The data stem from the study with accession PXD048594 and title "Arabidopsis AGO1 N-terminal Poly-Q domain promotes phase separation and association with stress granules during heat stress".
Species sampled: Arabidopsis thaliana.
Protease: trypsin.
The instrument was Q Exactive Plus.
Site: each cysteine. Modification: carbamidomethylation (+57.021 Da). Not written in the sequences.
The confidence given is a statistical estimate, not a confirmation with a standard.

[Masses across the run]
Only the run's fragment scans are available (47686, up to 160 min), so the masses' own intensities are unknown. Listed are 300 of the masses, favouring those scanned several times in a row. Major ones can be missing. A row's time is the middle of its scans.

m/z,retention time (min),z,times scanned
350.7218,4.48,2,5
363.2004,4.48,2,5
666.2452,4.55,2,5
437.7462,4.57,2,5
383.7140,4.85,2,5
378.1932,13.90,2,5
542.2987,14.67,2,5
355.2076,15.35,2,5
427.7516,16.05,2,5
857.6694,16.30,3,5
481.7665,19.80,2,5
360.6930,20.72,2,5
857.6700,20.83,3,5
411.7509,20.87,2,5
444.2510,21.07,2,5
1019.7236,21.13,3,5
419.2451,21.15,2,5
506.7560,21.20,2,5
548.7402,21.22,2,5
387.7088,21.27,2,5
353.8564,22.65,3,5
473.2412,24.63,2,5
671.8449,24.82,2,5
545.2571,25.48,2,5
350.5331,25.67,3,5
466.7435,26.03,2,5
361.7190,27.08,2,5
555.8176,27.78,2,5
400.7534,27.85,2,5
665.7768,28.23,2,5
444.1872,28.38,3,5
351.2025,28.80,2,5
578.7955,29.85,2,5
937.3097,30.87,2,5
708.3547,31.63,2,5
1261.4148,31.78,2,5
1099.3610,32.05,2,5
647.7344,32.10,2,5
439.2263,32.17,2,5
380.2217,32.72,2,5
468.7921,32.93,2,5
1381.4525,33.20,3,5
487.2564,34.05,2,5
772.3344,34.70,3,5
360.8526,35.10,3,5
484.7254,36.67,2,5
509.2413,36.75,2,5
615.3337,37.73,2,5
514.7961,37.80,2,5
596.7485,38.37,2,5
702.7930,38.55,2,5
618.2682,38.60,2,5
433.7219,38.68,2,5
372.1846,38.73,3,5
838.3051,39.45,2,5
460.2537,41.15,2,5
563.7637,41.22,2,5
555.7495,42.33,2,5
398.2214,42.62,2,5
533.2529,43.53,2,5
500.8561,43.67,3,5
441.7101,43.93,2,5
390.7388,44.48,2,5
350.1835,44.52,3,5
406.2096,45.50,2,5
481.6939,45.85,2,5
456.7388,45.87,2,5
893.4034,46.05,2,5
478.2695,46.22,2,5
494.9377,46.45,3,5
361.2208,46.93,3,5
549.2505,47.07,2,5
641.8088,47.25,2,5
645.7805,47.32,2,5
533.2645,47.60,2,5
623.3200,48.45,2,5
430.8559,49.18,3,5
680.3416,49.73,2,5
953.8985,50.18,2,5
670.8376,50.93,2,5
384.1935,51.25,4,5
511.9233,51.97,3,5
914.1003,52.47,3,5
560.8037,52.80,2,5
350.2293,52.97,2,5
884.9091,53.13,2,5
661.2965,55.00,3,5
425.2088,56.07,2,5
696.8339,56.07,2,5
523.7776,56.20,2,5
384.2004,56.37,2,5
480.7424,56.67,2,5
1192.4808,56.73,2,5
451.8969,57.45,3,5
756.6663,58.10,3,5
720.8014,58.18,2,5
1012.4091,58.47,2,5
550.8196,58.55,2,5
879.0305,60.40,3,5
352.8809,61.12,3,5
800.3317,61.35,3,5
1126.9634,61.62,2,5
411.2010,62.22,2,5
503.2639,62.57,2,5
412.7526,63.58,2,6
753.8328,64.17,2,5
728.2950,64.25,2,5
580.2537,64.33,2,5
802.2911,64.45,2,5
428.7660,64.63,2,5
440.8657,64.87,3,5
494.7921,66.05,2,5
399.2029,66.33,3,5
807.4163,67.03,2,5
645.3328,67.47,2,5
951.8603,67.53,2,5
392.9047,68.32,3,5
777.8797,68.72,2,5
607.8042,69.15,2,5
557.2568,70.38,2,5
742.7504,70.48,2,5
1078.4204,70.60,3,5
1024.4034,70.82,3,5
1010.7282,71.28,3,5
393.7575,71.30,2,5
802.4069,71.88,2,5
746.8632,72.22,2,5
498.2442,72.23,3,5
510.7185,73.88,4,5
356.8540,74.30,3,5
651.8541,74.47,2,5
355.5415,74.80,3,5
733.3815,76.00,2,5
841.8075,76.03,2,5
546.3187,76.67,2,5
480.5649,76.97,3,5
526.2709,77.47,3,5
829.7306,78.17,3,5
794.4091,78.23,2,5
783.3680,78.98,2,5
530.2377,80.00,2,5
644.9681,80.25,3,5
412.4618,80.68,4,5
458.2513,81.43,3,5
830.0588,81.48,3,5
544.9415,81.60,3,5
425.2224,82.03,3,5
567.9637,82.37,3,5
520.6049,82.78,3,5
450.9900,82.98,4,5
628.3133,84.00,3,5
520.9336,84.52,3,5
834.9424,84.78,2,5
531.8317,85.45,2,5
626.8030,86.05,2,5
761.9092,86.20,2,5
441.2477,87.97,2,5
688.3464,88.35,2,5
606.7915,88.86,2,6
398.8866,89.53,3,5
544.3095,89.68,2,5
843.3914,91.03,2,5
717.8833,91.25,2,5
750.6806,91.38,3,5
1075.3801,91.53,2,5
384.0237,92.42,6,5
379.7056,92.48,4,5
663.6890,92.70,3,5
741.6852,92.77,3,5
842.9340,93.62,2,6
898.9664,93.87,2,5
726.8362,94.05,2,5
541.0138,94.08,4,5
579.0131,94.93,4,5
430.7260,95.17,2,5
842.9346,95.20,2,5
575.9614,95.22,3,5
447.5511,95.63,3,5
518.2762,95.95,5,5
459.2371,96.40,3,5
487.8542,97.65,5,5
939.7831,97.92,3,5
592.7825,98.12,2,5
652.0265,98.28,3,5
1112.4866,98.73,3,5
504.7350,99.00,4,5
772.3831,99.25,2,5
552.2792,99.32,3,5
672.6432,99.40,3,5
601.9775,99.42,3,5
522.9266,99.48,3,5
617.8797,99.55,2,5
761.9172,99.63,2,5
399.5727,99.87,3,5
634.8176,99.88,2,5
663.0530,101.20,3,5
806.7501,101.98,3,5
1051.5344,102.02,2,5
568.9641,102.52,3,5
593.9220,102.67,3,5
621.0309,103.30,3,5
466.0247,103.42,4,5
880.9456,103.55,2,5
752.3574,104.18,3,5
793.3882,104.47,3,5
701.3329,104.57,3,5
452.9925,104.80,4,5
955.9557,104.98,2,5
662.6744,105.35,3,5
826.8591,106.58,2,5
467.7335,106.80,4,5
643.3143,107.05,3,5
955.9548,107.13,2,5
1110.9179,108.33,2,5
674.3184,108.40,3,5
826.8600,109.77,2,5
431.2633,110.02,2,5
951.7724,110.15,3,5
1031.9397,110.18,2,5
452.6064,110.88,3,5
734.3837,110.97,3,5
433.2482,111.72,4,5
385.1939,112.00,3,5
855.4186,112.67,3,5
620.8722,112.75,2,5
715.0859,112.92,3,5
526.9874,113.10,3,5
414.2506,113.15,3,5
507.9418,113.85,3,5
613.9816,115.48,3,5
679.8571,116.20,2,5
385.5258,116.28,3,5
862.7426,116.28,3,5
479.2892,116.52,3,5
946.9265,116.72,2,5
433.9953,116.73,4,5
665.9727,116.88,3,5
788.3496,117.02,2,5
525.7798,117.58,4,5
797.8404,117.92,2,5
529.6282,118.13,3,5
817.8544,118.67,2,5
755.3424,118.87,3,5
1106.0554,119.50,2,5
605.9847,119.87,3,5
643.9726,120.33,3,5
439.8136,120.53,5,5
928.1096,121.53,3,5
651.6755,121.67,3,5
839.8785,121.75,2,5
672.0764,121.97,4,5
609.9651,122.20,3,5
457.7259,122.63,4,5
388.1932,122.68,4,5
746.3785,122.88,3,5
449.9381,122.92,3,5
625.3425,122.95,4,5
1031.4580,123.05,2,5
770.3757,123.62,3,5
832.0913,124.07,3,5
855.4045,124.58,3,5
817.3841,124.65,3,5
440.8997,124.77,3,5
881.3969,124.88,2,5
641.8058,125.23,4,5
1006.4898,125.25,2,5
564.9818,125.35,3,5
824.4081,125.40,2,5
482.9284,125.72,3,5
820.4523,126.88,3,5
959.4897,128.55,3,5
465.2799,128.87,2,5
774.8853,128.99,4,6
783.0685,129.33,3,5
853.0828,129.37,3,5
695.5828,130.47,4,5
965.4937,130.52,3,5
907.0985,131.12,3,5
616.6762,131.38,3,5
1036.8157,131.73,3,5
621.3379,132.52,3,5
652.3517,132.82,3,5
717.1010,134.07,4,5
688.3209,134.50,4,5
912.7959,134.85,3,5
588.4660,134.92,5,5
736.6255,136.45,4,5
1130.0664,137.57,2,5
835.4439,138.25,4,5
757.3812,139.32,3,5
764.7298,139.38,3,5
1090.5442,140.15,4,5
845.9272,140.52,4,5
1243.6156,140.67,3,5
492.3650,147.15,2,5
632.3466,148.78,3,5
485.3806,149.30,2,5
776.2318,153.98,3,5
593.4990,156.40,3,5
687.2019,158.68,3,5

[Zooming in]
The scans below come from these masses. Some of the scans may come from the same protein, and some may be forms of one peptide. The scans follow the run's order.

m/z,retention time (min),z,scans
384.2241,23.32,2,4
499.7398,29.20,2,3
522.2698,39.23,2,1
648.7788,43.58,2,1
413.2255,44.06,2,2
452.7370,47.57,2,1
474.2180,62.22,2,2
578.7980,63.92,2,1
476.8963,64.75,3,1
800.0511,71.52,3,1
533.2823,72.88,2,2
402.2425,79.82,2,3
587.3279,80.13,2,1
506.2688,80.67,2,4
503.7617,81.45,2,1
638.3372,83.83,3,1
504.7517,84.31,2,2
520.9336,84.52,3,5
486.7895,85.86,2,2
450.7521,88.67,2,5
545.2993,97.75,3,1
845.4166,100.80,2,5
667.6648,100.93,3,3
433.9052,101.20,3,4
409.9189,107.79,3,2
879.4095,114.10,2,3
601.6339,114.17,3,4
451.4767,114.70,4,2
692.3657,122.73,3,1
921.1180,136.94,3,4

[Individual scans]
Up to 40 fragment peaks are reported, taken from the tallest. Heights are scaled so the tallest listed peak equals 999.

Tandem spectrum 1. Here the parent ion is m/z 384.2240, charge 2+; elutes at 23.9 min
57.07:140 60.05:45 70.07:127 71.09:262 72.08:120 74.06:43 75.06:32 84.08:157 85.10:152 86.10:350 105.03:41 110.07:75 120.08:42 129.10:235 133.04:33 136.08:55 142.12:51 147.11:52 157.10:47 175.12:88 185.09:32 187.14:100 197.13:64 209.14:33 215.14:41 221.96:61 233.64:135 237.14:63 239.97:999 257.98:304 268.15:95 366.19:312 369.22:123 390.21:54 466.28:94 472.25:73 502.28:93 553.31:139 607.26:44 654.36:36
Best candidate: LTSPPPR
Probability: 0.99
Not ruled out: nothing close
From: Probable methyltransferase PMT1 (At3g23300, Q8H118) (or a close relative)
Annotated peaks: 175.12 y(1), 369.22 y(3), 466.28 y(4), 233.64 y(4)++, 553.31 y(5), 654.36 y(6), 215.14 b(2), 268.15 y(5)-H2O++, 197.13 b(2)-H2O, 187.14 a(2), 60.05 Imm-S, 70.07 Imm-P, 74.06 Imm-T, 86.10 Imm-L/I

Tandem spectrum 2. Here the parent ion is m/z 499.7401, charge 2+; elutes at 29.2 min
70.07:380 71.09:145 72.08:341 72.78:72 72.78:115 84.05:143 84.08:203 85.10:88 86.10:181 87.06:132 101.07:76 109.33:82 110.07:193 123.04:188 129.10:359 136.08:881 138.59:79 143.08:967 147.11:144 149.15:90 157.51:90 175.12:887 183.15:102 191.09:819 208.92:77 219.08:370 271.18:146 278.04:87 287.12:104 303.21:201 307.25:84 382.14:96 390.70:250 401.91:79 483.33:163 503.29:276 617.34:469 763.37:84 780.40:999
Best candidate: SMYNAEKR
Probability: 0.99
Not ruled out: nothing close
From: Small ribosomal subunit protein uS8z/uS8w (RPS15AA, P42798) (or a close relative)
Annotated peaks: 175.12 y(1), 303.21 y(2), 503.29 y(4), 617.34 y(5), 780.40 y(6), 390.70 y(6)++, 219.08 b(2), 382.14 b(3), 763.37 y(6)-NH3, 191.09 a(2), 84.05 Imm-E-H2O, 84.08 Imm-K-NH3, 87.06 Imm-N, 136.08 Imm-Y

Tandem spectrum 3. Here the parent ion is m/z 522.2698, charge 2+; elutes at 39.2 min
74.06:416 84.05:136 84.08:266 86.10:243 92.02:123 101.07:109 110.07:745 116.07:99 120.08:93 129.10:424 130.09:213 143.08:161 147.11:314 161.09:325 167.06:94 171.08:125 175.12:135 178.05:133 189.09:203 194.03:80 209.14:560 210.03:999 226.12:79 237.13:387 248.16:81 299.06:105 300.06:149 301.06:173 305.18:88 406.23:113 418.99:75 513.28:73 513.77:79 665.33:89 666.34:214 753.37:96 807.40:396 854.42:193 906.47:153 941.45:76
Best candidate: HVCLQTGTK
Probability: 0.99
Not ruled out: nothing close
From: 3-oxo-Delta(4,5)-steroid 5-beta-reductase (VEP1, Q9STX2)
Annotated peaks: 147.11 y(1), 248.16 y(2), 305.18 y(3), 406.23 y(4), 807.40 y(7), 906.47 y(8), 237.13 b(2), 129.10 y(1)-H2O, 130.09 y(1)-NH3, 209.14 a(2), 74.06 Imm-T, 84.05 Imm-Q-NH3, 84.08 Imm-K-NH3, 86.10 Imm-L/I, 101.07 Imm-Q, 110.07 Imm-H

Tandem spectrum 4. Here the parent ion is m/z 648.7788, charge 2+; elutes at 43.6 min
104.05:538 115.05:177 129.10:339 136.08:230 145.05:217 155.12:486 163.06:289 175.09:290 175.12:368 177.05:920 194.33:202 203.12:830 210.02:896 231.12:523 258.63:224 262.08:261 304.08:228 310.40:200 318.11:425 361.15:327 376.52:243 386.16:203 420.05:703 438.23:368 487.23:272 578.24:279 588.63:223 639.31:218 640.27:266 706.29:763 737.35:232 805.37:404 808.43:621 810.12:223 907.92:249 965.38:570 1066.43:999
Best candidate: VMTCVQQCDR
Probability: 0.99
Not ruled out: nothing close
From: NAD-dependent malic enzyme 2, mitochondrial (NAD-ME2, Q8L7K9)
Annotated peaks: 175.12 y(1), 578.24 y(4), 706.29 y(5), 805.37 y(6), 965.38 y(7), 1066.43 y(8), 231.12 b(2), 203.12 a(2), 640.27 p-NH3++, 361.15 internal TCV, 104.05 Imm-M

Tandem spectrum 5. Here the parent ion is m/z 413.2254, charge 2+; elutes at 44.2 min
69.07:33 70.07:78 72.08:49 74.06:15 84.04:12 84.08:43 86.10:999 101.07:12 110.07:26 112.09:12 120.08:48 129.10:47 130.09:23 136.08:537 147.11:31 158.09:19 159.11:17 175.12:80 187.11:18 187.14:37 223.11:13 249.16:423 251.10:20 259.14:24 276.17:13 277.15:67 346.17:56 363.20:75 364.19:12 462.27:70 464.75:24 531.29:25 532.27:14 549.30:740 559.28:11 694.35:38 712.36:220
Best candidate: IYSVSTR
Probability: 0.99
Not ruled out: nothing close
From: Multiple organellar RNA editing factor 8, chloroplastic/mitochondrial (MORF8, Q9LKA5)
Annotated peaks: 175.12 y(1), 276.17 y(2), 363.20 y(3), 462.27 y(4), 549.30 y(5), 712.36 y(6), 277.15 b(2), 364.19 b(3), 158.09 y(1)-NH3, 531.29 y(5)-H2O, 694.35 y(6)-H2O, 346.17 b(3)-H2O, 532.27 b(5)-H2O, 249.16 a(2), 159.11 internal SV-CO, 187.11 internal SV, 223.11 internal YS-CO, 251.10 internal YS, 72.08 Imm-V, 74.06 Imm-T, 86.10 Imm-L/I, 112.09 Imm-R-NH3, 136.08 Imm-Y

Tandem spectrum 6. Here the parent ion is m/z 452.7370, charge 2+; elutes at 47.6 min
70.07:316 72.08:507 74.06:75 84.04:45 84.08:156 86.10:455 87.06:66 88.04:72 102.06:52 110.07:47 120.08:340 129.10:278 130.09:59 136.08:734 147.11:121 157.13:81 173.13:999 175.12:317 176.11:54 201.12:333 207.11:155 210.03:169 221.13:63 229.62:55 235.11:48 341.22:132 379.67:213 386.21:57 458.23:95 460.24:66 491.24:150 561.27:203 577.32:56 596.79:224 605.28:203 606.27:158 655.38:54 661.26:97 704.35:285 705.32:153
Best candidate: SIVNGVCR
Probability: 0.98
Not ruled out: nothing close
From: 11-beta-hydroxysteroid dehydrogenase 1A (HSD1, P0DKC5)
Annotated peaks: 175.12 y(1), 491.24 y(4), 605.28 y(5), 704.35 y(6), 201.12 b(2), 173.13 a(2), 72.08 Imm-V, 86.10 Imm-L/I, 87.06 Imm-N

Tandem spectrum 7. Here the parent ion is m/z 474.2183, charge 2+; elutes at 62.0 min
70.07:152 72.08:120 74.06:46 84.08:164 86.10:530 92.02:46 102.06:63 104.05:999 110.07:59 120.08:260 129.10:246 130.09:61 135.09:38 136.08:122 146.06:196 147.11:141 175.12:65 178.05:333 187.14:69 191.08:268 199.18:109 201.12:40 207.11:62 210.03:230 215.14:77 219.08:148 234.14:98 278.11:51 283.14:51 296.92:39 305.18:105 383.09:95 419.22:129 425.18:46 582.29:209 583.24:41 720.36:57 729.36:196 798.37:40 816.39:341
Best candidate: MSFYNASK
Probability: 0.99
Not ruled out: nothing close
From: 11-beta-hydroxysteroid dehydrogenase 1A (HSD1, P0DKC5)
Annotated peaks: 147.11 y(1), 234.14 y(2), 305.18 y(3), 419.22 y(4), 582.29 y(5), 729.36 y(6), 816.39 y(7), 219.08 b(2), 129.10 y(1)-H2O, 130.09 y(1)-NH3, 798.37 y(7)-H2O, 191.08 a(2), 278.11 internal YN, 425.18 internal FYN, 84.08 Imm-K-NH3, 104.05 Imm-M, 120.08 Imm-F, 136.08 Imm-Y

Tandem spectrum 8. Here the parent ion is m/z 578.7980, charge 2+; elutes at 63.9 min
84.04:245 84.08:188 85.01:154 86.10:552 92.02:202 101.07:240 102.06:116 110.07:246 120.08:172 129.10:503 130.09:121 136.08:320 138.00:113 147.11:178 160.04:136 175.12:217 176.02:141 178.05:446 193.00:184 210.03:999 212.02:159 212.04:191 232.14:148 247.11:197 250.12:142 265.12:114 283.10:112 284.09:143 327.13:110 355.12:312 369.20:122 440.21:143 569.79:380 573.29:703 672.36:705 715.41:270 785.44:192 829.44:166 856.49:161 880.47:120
Best candidate: QGDAIVGFHGR
Probability: 0.99
Not ruled out: nothing close
From: Jacalin-related lectin 11 (JAL11, Q5XF82)
Annotated peaks: 175.12 y(1), 232.14 y(2), 369.20 y(3), 573.29 y(5), 672.36 y(6), 785.44 y(7), 856.49 y(8), 283.10 b(3)-H2O, 284.09 b(3)-NH3, 355.12 b(4)-NH3, 101.07 a(1), 569.79 p-H2O++, 84.04 Imm-Q-NH3, 86.10 Imm-L/I, 110.07 Imm-H, 120.08 Imm-F

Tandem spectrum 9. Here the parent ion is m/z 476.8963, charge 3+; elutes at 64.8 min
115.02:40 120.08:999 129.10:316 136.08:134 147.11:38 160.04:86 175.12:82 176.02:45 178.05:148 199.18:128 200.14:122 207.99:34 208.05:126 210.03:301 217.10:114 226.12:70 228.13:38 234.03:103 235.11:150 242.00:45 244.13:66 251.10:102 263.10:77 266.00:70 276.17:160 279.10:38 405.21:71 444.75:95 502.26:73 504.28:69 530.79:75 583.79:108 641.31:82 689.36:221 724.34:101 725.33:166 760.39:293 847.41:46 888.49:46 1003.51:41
Best candidate: FDYDKAGQVETR
Probability: 0.99
Not ruled out: nothing close
From: Jacalin-related lectin 11 (JAL11, Q5XF82)
Annotated peaks: 175.12 y(1), 276.17 y(2), 405.21 y(3), 504.28 y(4), 689.36 y(6), 760.39 y(7), 888.49 y(8), 444.75 y(8)++, 1003.51 y(9), 502.26 y(9)++, 583.79 y(10)++, 641.31 y(11)++, 263.10 b(2), 244.13 y(4)-NH3++, 235.11 a(2), 200.14 internal KA, 228.13 internal QV, 251.10 internal DY-CO, 279.10 internal DY, 120.08 Imm-F, 136.08 Imm-Y

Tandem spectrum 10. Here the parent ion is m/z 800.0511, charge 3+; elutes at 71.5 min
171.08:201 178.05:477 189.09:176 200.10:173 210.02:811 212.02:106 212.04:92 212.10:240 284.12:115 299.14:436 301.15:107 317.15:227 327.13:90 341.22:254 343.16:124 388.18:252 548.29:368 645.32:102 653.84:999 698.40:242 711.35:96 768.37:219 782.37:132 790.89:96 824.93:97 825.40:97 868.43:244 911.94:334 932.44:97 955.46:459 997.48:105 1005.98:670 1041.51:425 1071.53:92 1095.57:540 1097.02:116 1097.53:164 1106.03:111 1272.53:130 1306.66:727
Best candidate: STQATSSSLNDPNPNWSNRPPK
Probability: 0.99
Not ruled out: nothing close
From: Multiple organellar RNA editing factor 8, chloroplastic/mitochondrial (MORF8, Q9LKA5)
Annotated peaks: 341.22 y(3), 698.40 y(6), 1095.57 y(9), 548.29 y(9)++, 1306.66 y(11), 653.84 y(11)++, 711.35 y(12)++, 768.37 y(13)++, 868.43 y(15)++, 911.94 y(16)++, 955.46 y(17)++, 1005.98 y(18)++, 1041.51 y(19)++, 189.09 b(2), 317.15 b(3), 388.18 b(4), 645.32 y(11)-NH3++, 997.48 y(18)-NH3++, 1097.02 y(20)-NH3++, 171.08 b(2)-H2O, 299.14 b(3)-H2O, 200.10 internal QA, 212.10 internal PN, 301.15 internal TQA, 327.13 internal NDP, 343.16 internal LND

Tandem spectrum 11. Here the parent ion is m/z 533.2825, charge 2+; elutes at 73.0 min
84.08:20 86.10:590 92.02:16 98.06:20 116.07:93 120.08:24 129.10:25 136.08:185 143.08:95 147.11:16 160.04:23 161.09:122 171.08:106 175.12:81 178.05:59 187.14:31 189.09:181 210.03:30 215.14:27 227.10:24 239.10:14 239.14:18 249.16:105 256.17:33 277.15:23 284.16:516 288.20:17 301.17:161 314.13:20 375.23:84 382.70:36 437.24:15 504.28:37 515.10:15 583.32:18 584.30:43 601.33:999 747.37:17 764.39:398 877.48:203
Best candidate: STLYPESIR
Probability: 0.99
Not ruled out: nothing close
From: 11-beta-hydroxysteroid dehydrogenase 1A (HSD1, P0DKC5)
Annotated peaks: 175.12 y(1), 288.20 y(2), 375.23 y(3), 504.28 y(4), 601.33 y(5), 301.17 y(5)++, 764.39 y(6), 382.70 y(6)++, 877.48 y(7), 189.09 b(2), 583.32 y(5)-H2O, 584.30 y(5)-NH3, 747.37 y(6)-NH3, 171.08 b(2)-H2O, 284.16 b(3)-H2O, 161.09 a(2), 187.14 internal TL-CO, 215.14 internal TL, 227.10 internal PE, 249.16 internal LY-CO, 277.15 internal LY, 314.13 internal PES, 86.10 Imm-L/I, 136.08 Imm-Y

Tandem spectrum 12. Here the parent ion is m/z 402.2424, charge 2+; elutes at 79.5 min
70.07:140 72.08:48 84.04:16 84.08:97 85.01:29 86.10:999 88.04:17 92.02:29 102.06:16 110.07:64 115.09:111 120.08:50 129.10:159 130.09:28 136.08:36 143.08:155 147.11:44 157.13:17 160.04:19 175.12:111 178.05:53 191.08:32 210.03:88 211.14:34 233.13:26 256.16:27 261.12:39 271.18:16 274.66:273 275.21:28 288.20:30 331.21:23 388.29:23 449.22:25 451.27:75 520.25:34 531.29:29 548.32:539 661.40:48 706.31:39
Best candidate: AALPYLR
Probability: 0.85
Not ruled out: AAIPYIR - 0.15
From: 11-beta-hydroxysteroid dehydrogenase 1A (HSD1, P0DKC5) (or a close relative)
Annotated peaks for the first candidate: 175.12 y(1), 288.20 y(2), 451.27 y(3), 548.32 y(4), 274.66 y(4)++, 661.40 y(5), 331.21 y(5)++, 143.08 b(2), 256.16 b(3), 271.18 y(2)-NH3, 531.29 y(4)-NH3, 115.09 a(2), 211.14 internal LP, 233.13 internal PY-CO, 261.12 internal PY, 70.07 Imm-P, 86.10 Imm-L/I, 136.08 Imm-Y

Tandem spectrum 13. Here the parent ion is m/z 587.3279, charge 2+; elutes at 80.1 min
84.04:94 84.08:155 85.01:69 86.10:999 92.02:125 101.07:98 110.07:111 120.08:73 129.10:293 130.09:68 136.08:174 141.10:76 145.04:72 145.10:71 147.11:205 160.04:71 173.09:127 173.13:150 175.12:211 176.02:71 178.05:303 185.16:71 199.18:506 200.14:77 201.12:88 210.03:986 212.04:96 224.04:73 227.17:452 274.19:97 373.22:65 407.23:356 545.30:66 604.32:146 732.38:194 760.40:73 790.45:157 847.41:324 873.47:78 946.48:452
Best candidate: ILVDQGCIVR via the M+1 peak
Probability: 0.99
Not ruled out: nothing close
From: Galactinol synthase 1 (GOLS1, O22893)
Annotated peaks: 175.12 y(1), 274.19 y(2), 604.32 y(5), 732.38 y(6), 847.41 y(7), 946.48 y(8), 227.17 b(2), 199.18 a(2), 84.04 Imm-Q-NH3, 86.10 Imm-L/I, 101.07 Imm-Q

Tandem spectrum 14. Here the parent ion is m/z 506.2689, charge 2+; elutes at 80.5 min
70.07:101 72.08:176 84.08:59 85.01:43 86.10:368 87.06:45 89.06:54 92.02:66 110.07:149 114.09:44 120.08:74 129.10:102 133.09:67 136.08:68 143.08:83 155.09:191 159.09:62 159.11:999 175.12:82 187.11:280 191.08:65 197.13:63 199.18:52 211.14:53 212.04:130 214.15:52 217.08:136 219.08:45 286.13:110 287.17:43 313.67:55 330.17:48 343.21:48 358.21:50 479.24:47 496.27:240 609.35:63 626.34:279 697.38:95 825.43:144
Best candidate: GSGLAPWPAR
Probability: 0.90
Not ruled out: nothing close
From: Probable methyltransferase PMT1 (At3g23300, Q8H118) (or a close relative)
Annotated peaks: 175.12 y(1), 343.21 y(3), 626.34 y(5), 313.67 y(5)++, 697.38 y(6), 70.07 Imm-P, 86.10 Imm-L/I, 159.09 Imm-W

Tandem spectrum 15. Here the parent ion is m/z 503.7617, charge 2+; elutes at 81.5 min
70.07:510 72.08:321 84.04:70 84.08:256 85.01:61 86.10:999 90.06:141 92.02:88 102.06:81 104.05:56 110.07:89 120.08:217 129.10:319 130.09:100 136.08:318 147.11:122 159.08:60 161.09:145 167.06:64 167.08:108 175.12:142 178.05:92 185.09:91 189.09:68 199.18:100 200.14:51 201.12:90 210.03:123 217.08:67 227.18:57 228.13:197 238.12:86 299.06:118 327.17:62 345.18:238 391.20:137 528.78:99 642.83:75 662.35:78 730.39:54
Best candidate: LNYVTAPSAA
Probability: 0.99
Not ruled out: nothing close
From: Galactinol synthase 1 (GOLS1, O22893)
Annotated peaks: 90.06 y(1), 161.09 y(2), 345.18 y(4), 228.13 b(2), 391.20 b(3), 662.35 b(6), 327.17 y(4)-H2O, 200.14 a(2), 159.08 internal SA, 167.08 internal PS-H2O, 185.09 internal PS, 201.12 internal VT, 70.07 Imm-P, 72.08 Imm-V, 86.10 Imm-L/I, 136.08 Imm-Y

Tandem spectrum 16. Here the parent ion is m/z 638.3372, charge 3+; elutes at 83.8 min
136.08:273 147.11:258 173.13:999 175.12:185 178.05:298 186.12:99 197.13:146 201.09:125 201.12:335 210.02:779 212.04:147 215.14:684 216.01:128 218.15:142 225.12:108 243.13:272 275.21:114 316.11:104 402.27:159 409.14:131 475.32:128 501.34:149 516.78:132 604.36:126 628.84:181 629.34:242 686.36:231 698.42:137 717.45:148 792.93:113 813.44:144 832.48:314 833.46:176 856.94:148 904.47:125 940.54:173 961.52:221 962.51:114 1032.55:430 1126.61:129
Best candidate: SLENNTKGEPENVVALAK
Probability: 0.90
Not ruled out: nothing close
From: NAD-dependent malic enzyme 2, mitochondrial (NAD-ME2, Q8L7K9)
Annotated peaks: 147.11 y(1), 218.15 y(2), 402.27 y(4), 501.34 y(5), 940.54 y(9), 1126.61 y(11), 856.94 y(16)++, 201.12 b(2), 173.13 a(2)
Looks chimeric with: ELAEDIESLKK (2+, m/z 637.84): 243.13 b(2), 275.21 y(2), 475.32 y(4), 604.36 y(5), 717.45 y(6), 832.48 y(7), 1032.55 y(9)

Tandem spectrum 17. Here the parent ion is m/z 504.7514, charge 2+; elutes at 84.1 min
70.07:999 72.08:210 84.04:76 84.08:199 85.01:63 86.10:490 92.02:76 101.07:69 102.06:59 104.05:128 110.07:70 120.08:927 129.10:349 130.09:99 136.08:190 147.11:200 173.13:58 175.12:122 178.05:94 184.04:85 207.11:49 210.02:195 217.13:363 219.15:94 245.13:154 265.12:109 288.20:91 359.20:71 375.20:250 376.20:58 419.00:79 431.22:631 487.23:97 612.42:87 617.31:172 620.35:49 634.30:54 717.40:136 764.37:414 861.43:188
Best candidate: FPFNQPMK
Probability: 0.99
Not ruled out: nothing close
From: Xyloglucan endotransglucosylase/hydrolase protein 4 (XTH4, Q39099) (or a close relative)
Annotated peaks: 147.11 y(1), 375.20 y(3), 617.31 y(5), 764.37 y(6), 861.43 y(7), 431.22 y(7)++, 245.13 b(2), 634.30 b(5), 129.10 y(1)-H2O, 130.09 y(1)-NH3, 217.13 a(2), 487.23 internal PFNQ, 70.07 Imm-P, 84.04 Imm-Q-NH3, 84.08 Imm-K-NH3, 101.07 Imm-Q, 104.05 Imm-M, 120.08 Imm-F

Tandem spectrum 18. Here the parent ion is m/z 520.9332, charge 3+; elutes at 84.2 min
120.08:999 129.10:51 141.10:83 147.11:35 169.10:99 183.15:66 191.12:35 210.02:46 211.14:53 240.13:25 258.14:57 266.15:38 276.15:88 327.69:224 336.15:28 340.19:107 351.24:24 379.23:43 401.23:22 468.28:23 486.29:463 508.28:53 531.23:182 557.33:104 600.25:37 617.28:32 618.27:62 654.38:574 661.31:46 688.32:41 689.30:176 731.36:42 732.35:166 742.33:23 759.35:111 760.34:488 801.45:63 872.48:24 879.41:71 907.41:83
Best candidate: unassigned

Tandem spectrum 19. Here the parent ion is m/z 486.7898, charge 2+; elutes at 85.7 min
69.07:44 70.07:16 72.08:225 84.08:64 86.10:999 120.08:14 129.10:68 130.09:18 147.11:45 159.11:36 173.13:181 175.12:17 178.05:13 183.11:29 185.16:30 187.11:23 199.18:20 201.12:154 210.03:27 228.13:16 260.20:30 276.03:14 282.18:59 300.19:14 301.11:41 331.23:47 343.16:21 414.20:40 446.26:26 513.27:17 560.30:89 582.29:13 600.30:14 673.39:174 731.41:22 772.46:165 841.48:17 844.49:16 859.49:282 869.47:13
Best candidate: ISVLNDALK
Probability: 0.99
Not ruled out: nothing close
From: Small ribosomal subunit protein uS8z/uS8w (RPS15AA, P42798)
Annotated peaks: 147.11 y(1), 260.20 y(2), 331.23 y(3), 446.26 y(4), 560.30 y(5), 673.39 y(6), 772.46 y(7), 859.49 y(8), 201.12 b(2), 300.19 b(3), 129.10 y(1)-H2O, 130.09 y(1)-NH3, 841.48 y(8)-H2O, 183.11 b(2)-H2O, 282.18 b(3)-H2O, 173.13 a(2), 159.11 internal SV-CO, 187.11 internal SV, 228.13 internal LN, 301.11 internal NDA, 343.16 internal LND, 414.20 internal LNDA, 72.08 Imm-V, 84.08 Imm-K-NH3, 86.10 Imm-L/I

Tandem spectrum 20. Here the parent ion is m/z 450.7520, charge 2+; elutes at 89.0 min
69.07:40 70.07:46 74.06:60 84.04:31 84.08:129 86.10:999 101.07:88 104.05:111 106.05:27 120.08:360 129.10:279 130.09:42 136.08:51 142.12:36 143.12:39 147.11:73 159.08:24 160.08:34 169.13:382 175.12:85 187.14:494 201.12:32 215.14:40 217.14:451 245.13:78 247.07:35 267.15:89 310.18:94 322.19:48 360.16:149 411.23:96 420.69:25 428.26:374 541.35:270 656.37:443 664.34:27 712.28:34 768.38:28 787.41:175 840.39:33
Best candidate: IMDIPGVR
Probability: 0.99
Not ruled out: nothing close
From: 11-beta-hydroxysteroid dehydrogenase 1A (HSD1, P0DKC5)
Annotated peaks: 175.12 y(1), 428.26 y(4), 541.35 y(5), 656.37 y(6), 787.41 y(7), 245.13 b(2), 360.16 b(3), 411.23 y(4)-NH3, 217.14 a(2), 247.07 internal MD, 70.07 Imm-P, 86.10 Imm-L/I, 104.05 Imm-M

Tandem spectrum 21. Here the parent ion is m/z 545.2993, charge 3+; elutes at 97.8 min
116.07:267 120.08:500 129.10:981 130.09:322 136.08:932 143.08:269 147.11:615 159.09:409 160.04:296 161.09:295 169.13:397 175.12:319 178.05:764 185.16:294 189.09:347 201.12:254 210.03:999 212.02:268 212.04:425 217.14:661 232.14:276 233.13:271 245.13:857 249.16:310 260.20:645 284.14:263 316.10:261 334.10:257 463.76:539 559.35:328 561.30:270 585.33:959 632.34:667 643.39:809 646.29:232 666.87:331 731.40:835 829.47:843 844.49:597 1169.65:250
Against scan 11, this peptide measures about 568.33 Da heavier. The peaks in common include that scan's b(2). Moved by the same mass, divided by the ion's charge: that scan's y(5) to 1169.65 (y(10) here), y(5)++ to 585.33 (y(10)++ here), y(6)++ to 666.87 (y(11)++ here).
Best candidate: STLYPESIRTPEIK
Probability: 0.90
Not ruled out: nothing close
From: 11-beta-hydroxysteroid dehydrogenase 1A (HSD1, P0DKC5)
Annotated peaks: 147.11 y(1), 260.20 y(2), 1169.65 y(10), 585.33 y(10)++, 666.87 y(11)++, 189.09 b(2), 129.10 y(1)-H2O, 130.09 y(1)-NH3, 463.76 y(8)-NH3++, 161.09 a(2), 136.08 Imm-Y

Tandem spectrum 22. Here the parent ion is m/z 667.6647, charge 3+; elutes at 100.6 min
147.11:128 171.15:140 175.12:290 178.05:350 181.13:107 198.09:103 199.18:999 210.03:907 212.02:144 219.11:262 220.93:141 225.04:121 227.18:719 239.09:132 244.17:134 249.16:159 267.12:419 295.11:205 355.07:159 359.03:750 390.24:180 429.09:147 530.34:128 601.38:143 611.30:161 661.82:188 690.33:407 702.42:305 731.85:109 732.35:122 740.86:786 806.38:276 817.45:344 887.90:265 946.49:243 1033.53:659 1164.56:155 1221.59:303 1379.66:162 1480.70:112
Best candidate: LLYMTGTGMSEDTALNKR
Probability: 0.99
Not ruled out: nothing close
From: 11-beta-hydroxysteroid dehydrogenase 1A (HSD1, P0DKC5)
Annotated peaks: 175.12 y(1), 530.34 y(4), 601.38 y(5), 702.42 y(6), 817.45 y(7), 946.49 y(8), 1033.53 y(9), 1164.56 y(10), 1221.59 y(11), 611.30 y(11)++, 661.82 y(12)++, 1379.66 y(13), 690.33 y(13)++, 1480.70 y(14), 740.86 y(14)++, 806.38 y(15)++, 887.90 y(16)++, 227.18 b(2), 390.24 b(3), 731.85 y(14)-H2O++, 732.35 y(14)-NH3++, 199.18 a(2), 267.12 internal YM-CO, 295.11 internal YM

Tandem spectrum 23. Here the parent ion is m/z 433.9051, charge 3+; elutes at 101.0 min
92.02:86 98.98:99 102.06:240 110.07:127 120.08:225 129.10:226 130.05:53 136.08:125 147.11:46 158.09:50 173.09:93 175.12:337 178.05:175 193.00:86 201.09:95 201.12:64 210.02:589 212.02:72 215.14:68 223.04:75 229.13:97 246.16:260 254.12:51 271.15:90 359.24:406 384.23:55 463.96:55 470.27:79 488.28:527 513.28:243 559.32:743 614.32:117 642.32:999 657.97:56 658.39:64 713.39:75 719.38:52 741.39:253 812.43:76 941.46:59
Best candidate: NRLEEVAEIAR
Probability: 0.99
Not ruled out: nothing close
From: 11-beta-hydroxysteroid dehydrogenase 1A (HSD1, P0DKC5)
Annotated peaks: 175.12 y(1), 246.16 y(2), 359.24 y(3), 488.28 y(4), 559.32 y(5), 658.39 y(6), 271.15 b(2), 384.23 b(3), 513.28 b(4), 642.32 b(5), 741.39 b(6), 812.43 b(7), 941.46 b(8), 158.09 y(1)-NH3, 229.13 y(2)-NH3, 470.27 y(4)-H2O, 254.12 b(2)-NH3, 614.32 a(5), 713.39 a(6), 173.09 internal AE-CO, 201.09 internal AE, 102.06 Imm-E

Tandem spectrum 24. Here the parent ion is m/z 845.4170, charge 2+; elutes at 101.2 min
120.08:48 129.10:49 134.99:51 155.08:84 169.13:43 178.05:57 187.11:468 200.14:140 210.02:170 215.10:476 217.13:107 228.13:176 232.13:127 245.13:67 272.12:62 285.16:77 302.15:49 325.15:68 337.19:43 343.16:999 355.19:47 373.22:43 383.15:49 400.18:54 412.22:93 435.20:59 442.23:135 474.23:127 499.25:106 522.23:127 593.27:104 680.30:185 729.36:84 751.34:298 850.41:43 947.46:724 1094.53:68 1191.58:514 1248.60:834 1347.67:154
Best candidate: DVQVGPFPVASASGCAK
Probability: 0.99
Not ruled out: nothing close
From: 11-beta-hydroxysteroid dehydrogenase 1A (HSD1, P0DKC5)
Annotated peaks: 435.20 y(4), 522.23 y(5), 593.27 y(6), 680.30 y(7), 751.34 y(8), 850.41 y(9), 947.46 y(10), 474.23 y(10)++, 1094.53 y(11), 1191.58 y(12), 1248.60 y(13), 1347.67 y(14), 215.10 b(2), 343.16 b(3), 442.23 b(4), 499.25 b(5), 129.10 y(1)-H2O, 200.14 y(2)-H2O, 729.36 y(15)-H2O++, 325.15 b(3)-H2O, 187.11 a(2), 155.08 internal GP, 217.13 internal PF-CO, 228.13 internal VQ, 245.13 internal PF, 285.16 internal QVG, 302.15 internal GPF, 355.19 internal PVAS, 120.08 Imm-F

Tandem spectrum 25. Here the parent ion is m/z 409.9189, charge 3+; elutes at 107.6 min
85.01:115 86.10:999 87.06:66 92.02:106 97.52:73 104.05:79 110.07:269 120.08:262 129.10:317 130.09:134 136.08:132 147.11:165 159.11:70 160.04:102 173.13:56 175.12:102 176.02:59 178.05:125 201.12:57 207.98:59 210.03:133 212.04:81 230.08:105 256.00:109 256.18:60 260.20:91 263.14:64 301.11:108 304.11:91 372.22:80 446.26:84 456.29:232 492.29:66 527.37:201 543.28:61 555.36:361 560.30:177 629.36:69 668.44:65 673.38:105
Compared with scan 19, this peptide measures about 255.17 Da heavier. The peaks in common include scan 19's y(1), y(2), y(4), y(5) and y(6). Shifted by that mass: that scan's b(2) to 456.29 (b(4) here), b(3) to 555.36 (b(5) here).
Best candidate: VRISVLNDALK
Probability: 0.99
Not ruled out: nothing close
From: Small ribosomal subunit protein uS8z/uS8w (RPS15AA, P42798)
Annotated peaks: 147.11 y(1), 260.20 y(2), 446.26 y(4), 560.30 y(5), 673.38 y(6), 256.18 b(2), 456.29 b(4), 555.36 b(5), 668.44 b(6), 129.10 y(1)-H2O, 130.09 y(1)-NH3, 543.28 y(5)-NH3, 120.08 b(2)-NH3++, 527.37 a(5), 173.13 internal IS-CO, 201.12 internal IS, 230.08 internal ND, 301.11 internal NDA, 86.10 Imm-L/I, 87.06 Imm-N

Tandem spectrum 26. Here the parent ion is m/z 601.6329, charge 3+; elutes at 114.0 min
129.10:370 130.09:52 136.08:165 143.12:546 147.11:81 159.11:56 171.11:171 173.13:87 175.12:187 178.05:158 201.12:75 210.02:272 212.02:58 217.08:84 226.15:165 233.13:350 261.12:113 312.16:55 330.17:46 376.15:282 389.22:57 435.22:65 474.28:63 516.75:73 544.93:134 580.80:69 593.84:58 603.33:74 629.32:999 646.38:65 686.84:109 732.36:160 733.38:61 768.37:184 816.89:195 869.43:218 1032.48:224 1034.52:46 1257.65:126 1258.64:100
Best candidate: AVPYDPKYHEEWIR
Probability: 0.99
Not ruled out: nothing close
From: Multiple organellar RNA editing factor 8, chloroplastic/mitochondrial (MORF8, Q9LKA5)
Annotated peaks: 175.12 y(1), 474.28 y(3), 603.33 y(4), 732.36 y(5), 869.43 y(6), 435.22 y(6)++, 1032.48 y(7), 516.75 y(7)++, 580.80 y(8)++, 1257.65 y(9), 629.32 y(9)++, 686.84 y(10)++, 768.37 y(11)++, 816.89 y(12)++, 544.93 y(12)+++, 171.11 b(2), 143.12 a(2), 226.15 internal PK, 233.13 internal PY-CO, 261.12 internal PY, 376.15 internal PYD, 389.22 internal PKY, 136.08 Imm-Y

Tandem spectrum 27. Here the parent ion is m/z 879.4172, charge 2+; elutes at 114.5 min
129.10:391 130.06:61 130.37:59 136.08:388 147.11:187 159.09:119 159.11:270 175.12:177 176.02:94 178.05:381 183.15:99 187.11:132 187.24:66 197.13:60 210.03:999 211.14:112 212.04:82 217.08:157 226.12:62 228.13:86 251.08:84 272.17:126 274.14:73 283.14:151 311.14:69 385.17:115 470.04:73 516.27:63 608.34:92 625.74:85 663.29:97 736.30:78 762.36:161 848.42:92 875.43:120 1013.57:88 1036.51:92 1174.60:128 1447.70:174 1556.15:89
Best candidate: YFSGEGELIVNQDMR
Probability: 0.90
Not ruled out: nothing close
From: 11-beta-hydroxysteroid dehydrogenase 1A (HSD1, P0DKC5)
Annotated peaks: 175.12 y(1), 663.29 y(5), 762.36 y(6), 875.43 y(7), 1174.60 y(10), 1447.70 y(13), 311.14 b(2), 283.14 a(2), 136.08 Imm-Y

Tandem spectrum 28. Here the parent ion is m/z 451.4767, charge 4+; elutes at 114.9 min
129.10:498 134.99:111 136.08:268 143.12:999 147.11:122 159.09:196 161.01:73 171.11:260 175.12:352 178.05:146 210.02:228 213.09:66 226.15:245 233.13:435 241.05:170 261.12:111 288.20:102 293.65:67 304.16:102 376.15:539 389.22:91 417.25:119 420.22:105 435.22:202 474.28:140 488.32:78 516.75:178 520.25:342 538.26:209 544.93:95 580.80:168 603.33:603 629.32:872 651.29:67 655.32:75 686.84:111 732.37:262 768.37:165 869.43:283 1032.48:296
The same neutral mass as scan 26, at another charge. Shared peaks include scan 26's y(6)++, y(7), y(7)++, y(8)++, y(9)++, y(10)++, y(11)++ and y(12)+++.
Best candidate: AVPYDPKYHEEWIR
Probability: 0.99
Not ruled out: nothing close
From: Multiple organellar RNA editing factor 8, chloroplastic/mitochondrial (MORF8, Q9LKA5)
Annotated peaks: 175.12 y(1), 288.20 y(2), 474.28 y(3), 603.33 y(4), 732.37 y(5), 869.43 y(6), 435.22 y(6)++, 1032.48 y(7), 516.75 y(7)++, 580.80 y(8)++, 629.32 y(9)++, 686.84 y(10)++, 768.37 y(11)++, 544.93 y(12)+++, 171.11 b(2), 293.65 y(4)-NH3++, 143.12 a(2), 213.09 internal DP, 226.15 internal PK, 233.13 internal PY-CO, 261.12 internal PY, 376.15 internal PYD, 389.22 internal PKY, 655.32 internal PKYHE, 136.08 Imm-Y, 159.09 Imm-W

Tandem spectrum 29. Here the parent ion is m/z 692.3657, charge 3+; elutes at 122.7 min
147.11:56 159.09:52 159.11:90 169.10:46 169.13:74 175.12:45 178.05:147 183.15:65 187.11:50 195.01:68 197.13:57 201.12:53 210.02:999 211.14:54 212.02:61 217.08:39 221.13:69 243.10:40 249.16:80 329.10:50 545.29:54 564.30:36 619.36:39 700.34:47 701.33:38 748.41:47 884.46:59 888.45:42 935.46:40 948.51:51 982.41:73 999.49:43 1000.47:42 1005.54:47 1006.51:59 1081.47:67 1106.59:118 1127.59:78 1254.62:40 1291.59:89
Best candidate: none found

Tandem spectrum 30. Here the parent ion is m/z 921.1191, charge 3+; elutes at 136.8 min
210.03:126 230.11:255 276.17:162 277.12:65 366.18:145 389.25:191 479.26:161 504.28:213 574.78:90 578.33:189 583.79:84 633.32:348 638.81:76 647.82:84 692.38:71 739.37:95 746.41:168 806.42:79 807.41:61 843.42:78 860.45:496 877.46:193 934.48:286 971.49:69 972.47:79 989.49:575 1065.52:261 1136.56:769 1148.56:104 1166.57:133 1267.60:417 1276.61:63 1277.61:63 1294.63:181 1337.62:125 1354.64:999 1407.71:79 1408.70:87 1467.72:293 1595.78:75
Best candidate: LDHLVNNAGMTQISMFENIEDITR
Probability: 0.99
Not ruled out: nothing close
From: 11-beta-hydroxysteroid dehydrogenase 1A (HSD1, P0DKC5)
Annotated peaks: 276.17 y(2), 389.25 y(3), 504.28 y(4), 633.32 y(5), 746.41 y(6), 860.45 y(7), 989.49 y(8), 1136.56 y(9), 1267.60 y(10), 1354.64 y(11), 1467.72 y(12), 1595.78 y(13), 366.18 b(3), 479.26 b(4), 578.33 b(5), 692.38 b(6), 806.42 b(7), 877.46 b(8), 934.48 b(9), 1065.52 b(10), 1166.57 b(11), 583.79 b(11)++, 1294.63 b(12), 647.82 b(12)++, 1407.71 b(13), 843.42 y(7)-NH3, 971.49 y(8)-H2O, 972.47 y(8)-NH3, 1337.62 y(11)-NH3, 1148.56 b(11)-H2O, 574.78 b(11)-H2O++, 1276.61 b(12)-H2O, 1277.61 b(12)-NH3, 638.81 b(12)-H2O++, 739.37 b(14)-NH3++, 230.11 internal TQ, 277.12 internal FE, 1408.70 b(13) iso1

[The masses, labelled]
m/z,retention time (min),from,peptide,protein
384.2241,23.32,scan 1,LTSPPPR,At3g23300 (or a close relative)
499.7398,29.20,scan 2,SMYNAEKR,RPS15AA (or a close relative)
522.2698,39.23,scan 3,HVCLQTGTK,VEP1
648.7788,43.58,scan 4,VMTCVQQCDR,NAD-ME2
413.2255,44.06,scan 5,IYSVSTR,MORF8
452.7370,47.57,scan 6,SIVNGVCR,HSD1
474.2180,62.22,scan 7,MSFYNASK,HSD1
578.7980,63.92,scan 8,QGDAIVGFHGR,JAL11
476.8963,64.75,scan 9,FDYDKAGQVETR,JAL11
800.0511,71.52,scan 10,STQATSSSLNDPNPNWSNRPPK,MORF8
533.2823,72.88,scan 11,STLYPESIR,HSD1
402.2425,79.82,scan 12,AALPYLR,HSD1 (or a close relative)
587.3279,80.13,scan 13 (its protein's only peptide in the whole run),ILVDQGCIVR via the M+1 peak,GOLS1 (rests on one peptide)
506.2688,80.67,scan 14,GSGLAPWPAR,At3g23300 (or a close relative)
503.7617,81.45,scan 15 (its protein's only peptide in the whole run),LNYVTAPSAA,GOLS1 (rests on one peptide)
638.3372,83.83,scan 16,SLENNTKGEPENVVALAK,NAD-ME2
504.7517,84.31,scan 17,FPFNQPMK,XTH4 (or a close relative)
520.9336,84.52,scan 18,not assigned,-
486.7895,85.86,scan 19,ISVLNDALK,RPS15AA
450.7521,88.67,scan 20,IMDIPGVR,HSD1
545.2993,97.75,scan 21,STLYPESIRTPEIK,HSD1
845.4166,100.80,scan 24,DVQVGPFPVASASGCAK,HSD1
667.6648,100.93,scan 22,LLYMTGTGMSEDTALNKR,HSD1
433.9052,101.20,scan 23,NRLEEVAEIAR,HSD1
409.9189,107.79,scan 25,VRISVLNDALK,RPS15AA
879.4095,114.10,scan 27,YFSGEGELIVNQDMR,HSD1
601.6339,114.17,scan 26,AVPYDPKYHEEWIR,MORF8
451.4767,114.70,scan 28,AVPYDPKYHEEWIR,MORF8
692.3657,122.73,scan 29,not assigned,-
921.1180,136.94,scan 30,LDHLVNNAGMTQISMFENIEDITR,HSD1

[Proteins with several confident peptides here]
- Scans 1 and 14: 2 peptides of Probable methyltransferase PMT1 (At3g23300, Q8H118). These scans cover residues 401-417 of its 611 residues. Each could also come from a close relative.
- Scans 2, 19 and 25: 3 peptides of Small ribosomal subunit protein uS8z/uS8w (RPS15AA, P42798). These scans cover residues 2-20 of its 130 residues. 1 of the peptides could also come from a close relative.
- Scans 4 and 16: 2 peptides of NAD-dependent malic enzyme 2, mitochondrial (NAD-ME2, Q8L7K9). These scans cover residues 72-81 and 88-105 of its 607 residues.
- Scans 5, 10, 26 and 28: 3 peptides of Multiple organellar RNA editing factor 8, chloroplastic/mitochondrial (MORF8, Q9LKA5). These scans cover residues 66-87, 138-144 and 193-206 of its 395 residues.
- Scans 6, 7, 11, 12, 20, 21, 22, 23, 24, 27 and 30: 11 peptides of 11-beta-hydroxysteroid dehydrogenase 1A (HSD1, P0DKC5). These scans cover residues 82-92, 126-149, 167-173, 194-201, 238-277 and 308-347 of its 349 residues. 1 of the peptides could also come from a close relative.
- Scans 8 and 9: 2 peptides of Jacalin-related lectin 11 (JAL11, Q5XF82). These scans cover residues 187-198 and 266-276 of its 444 residues.
- Scans 13 and 15: 2 peptides of Galactinol synthase 1 (GOLS1, O22893). These scans cover residues 77-86 and 335-344 of its 344 residues.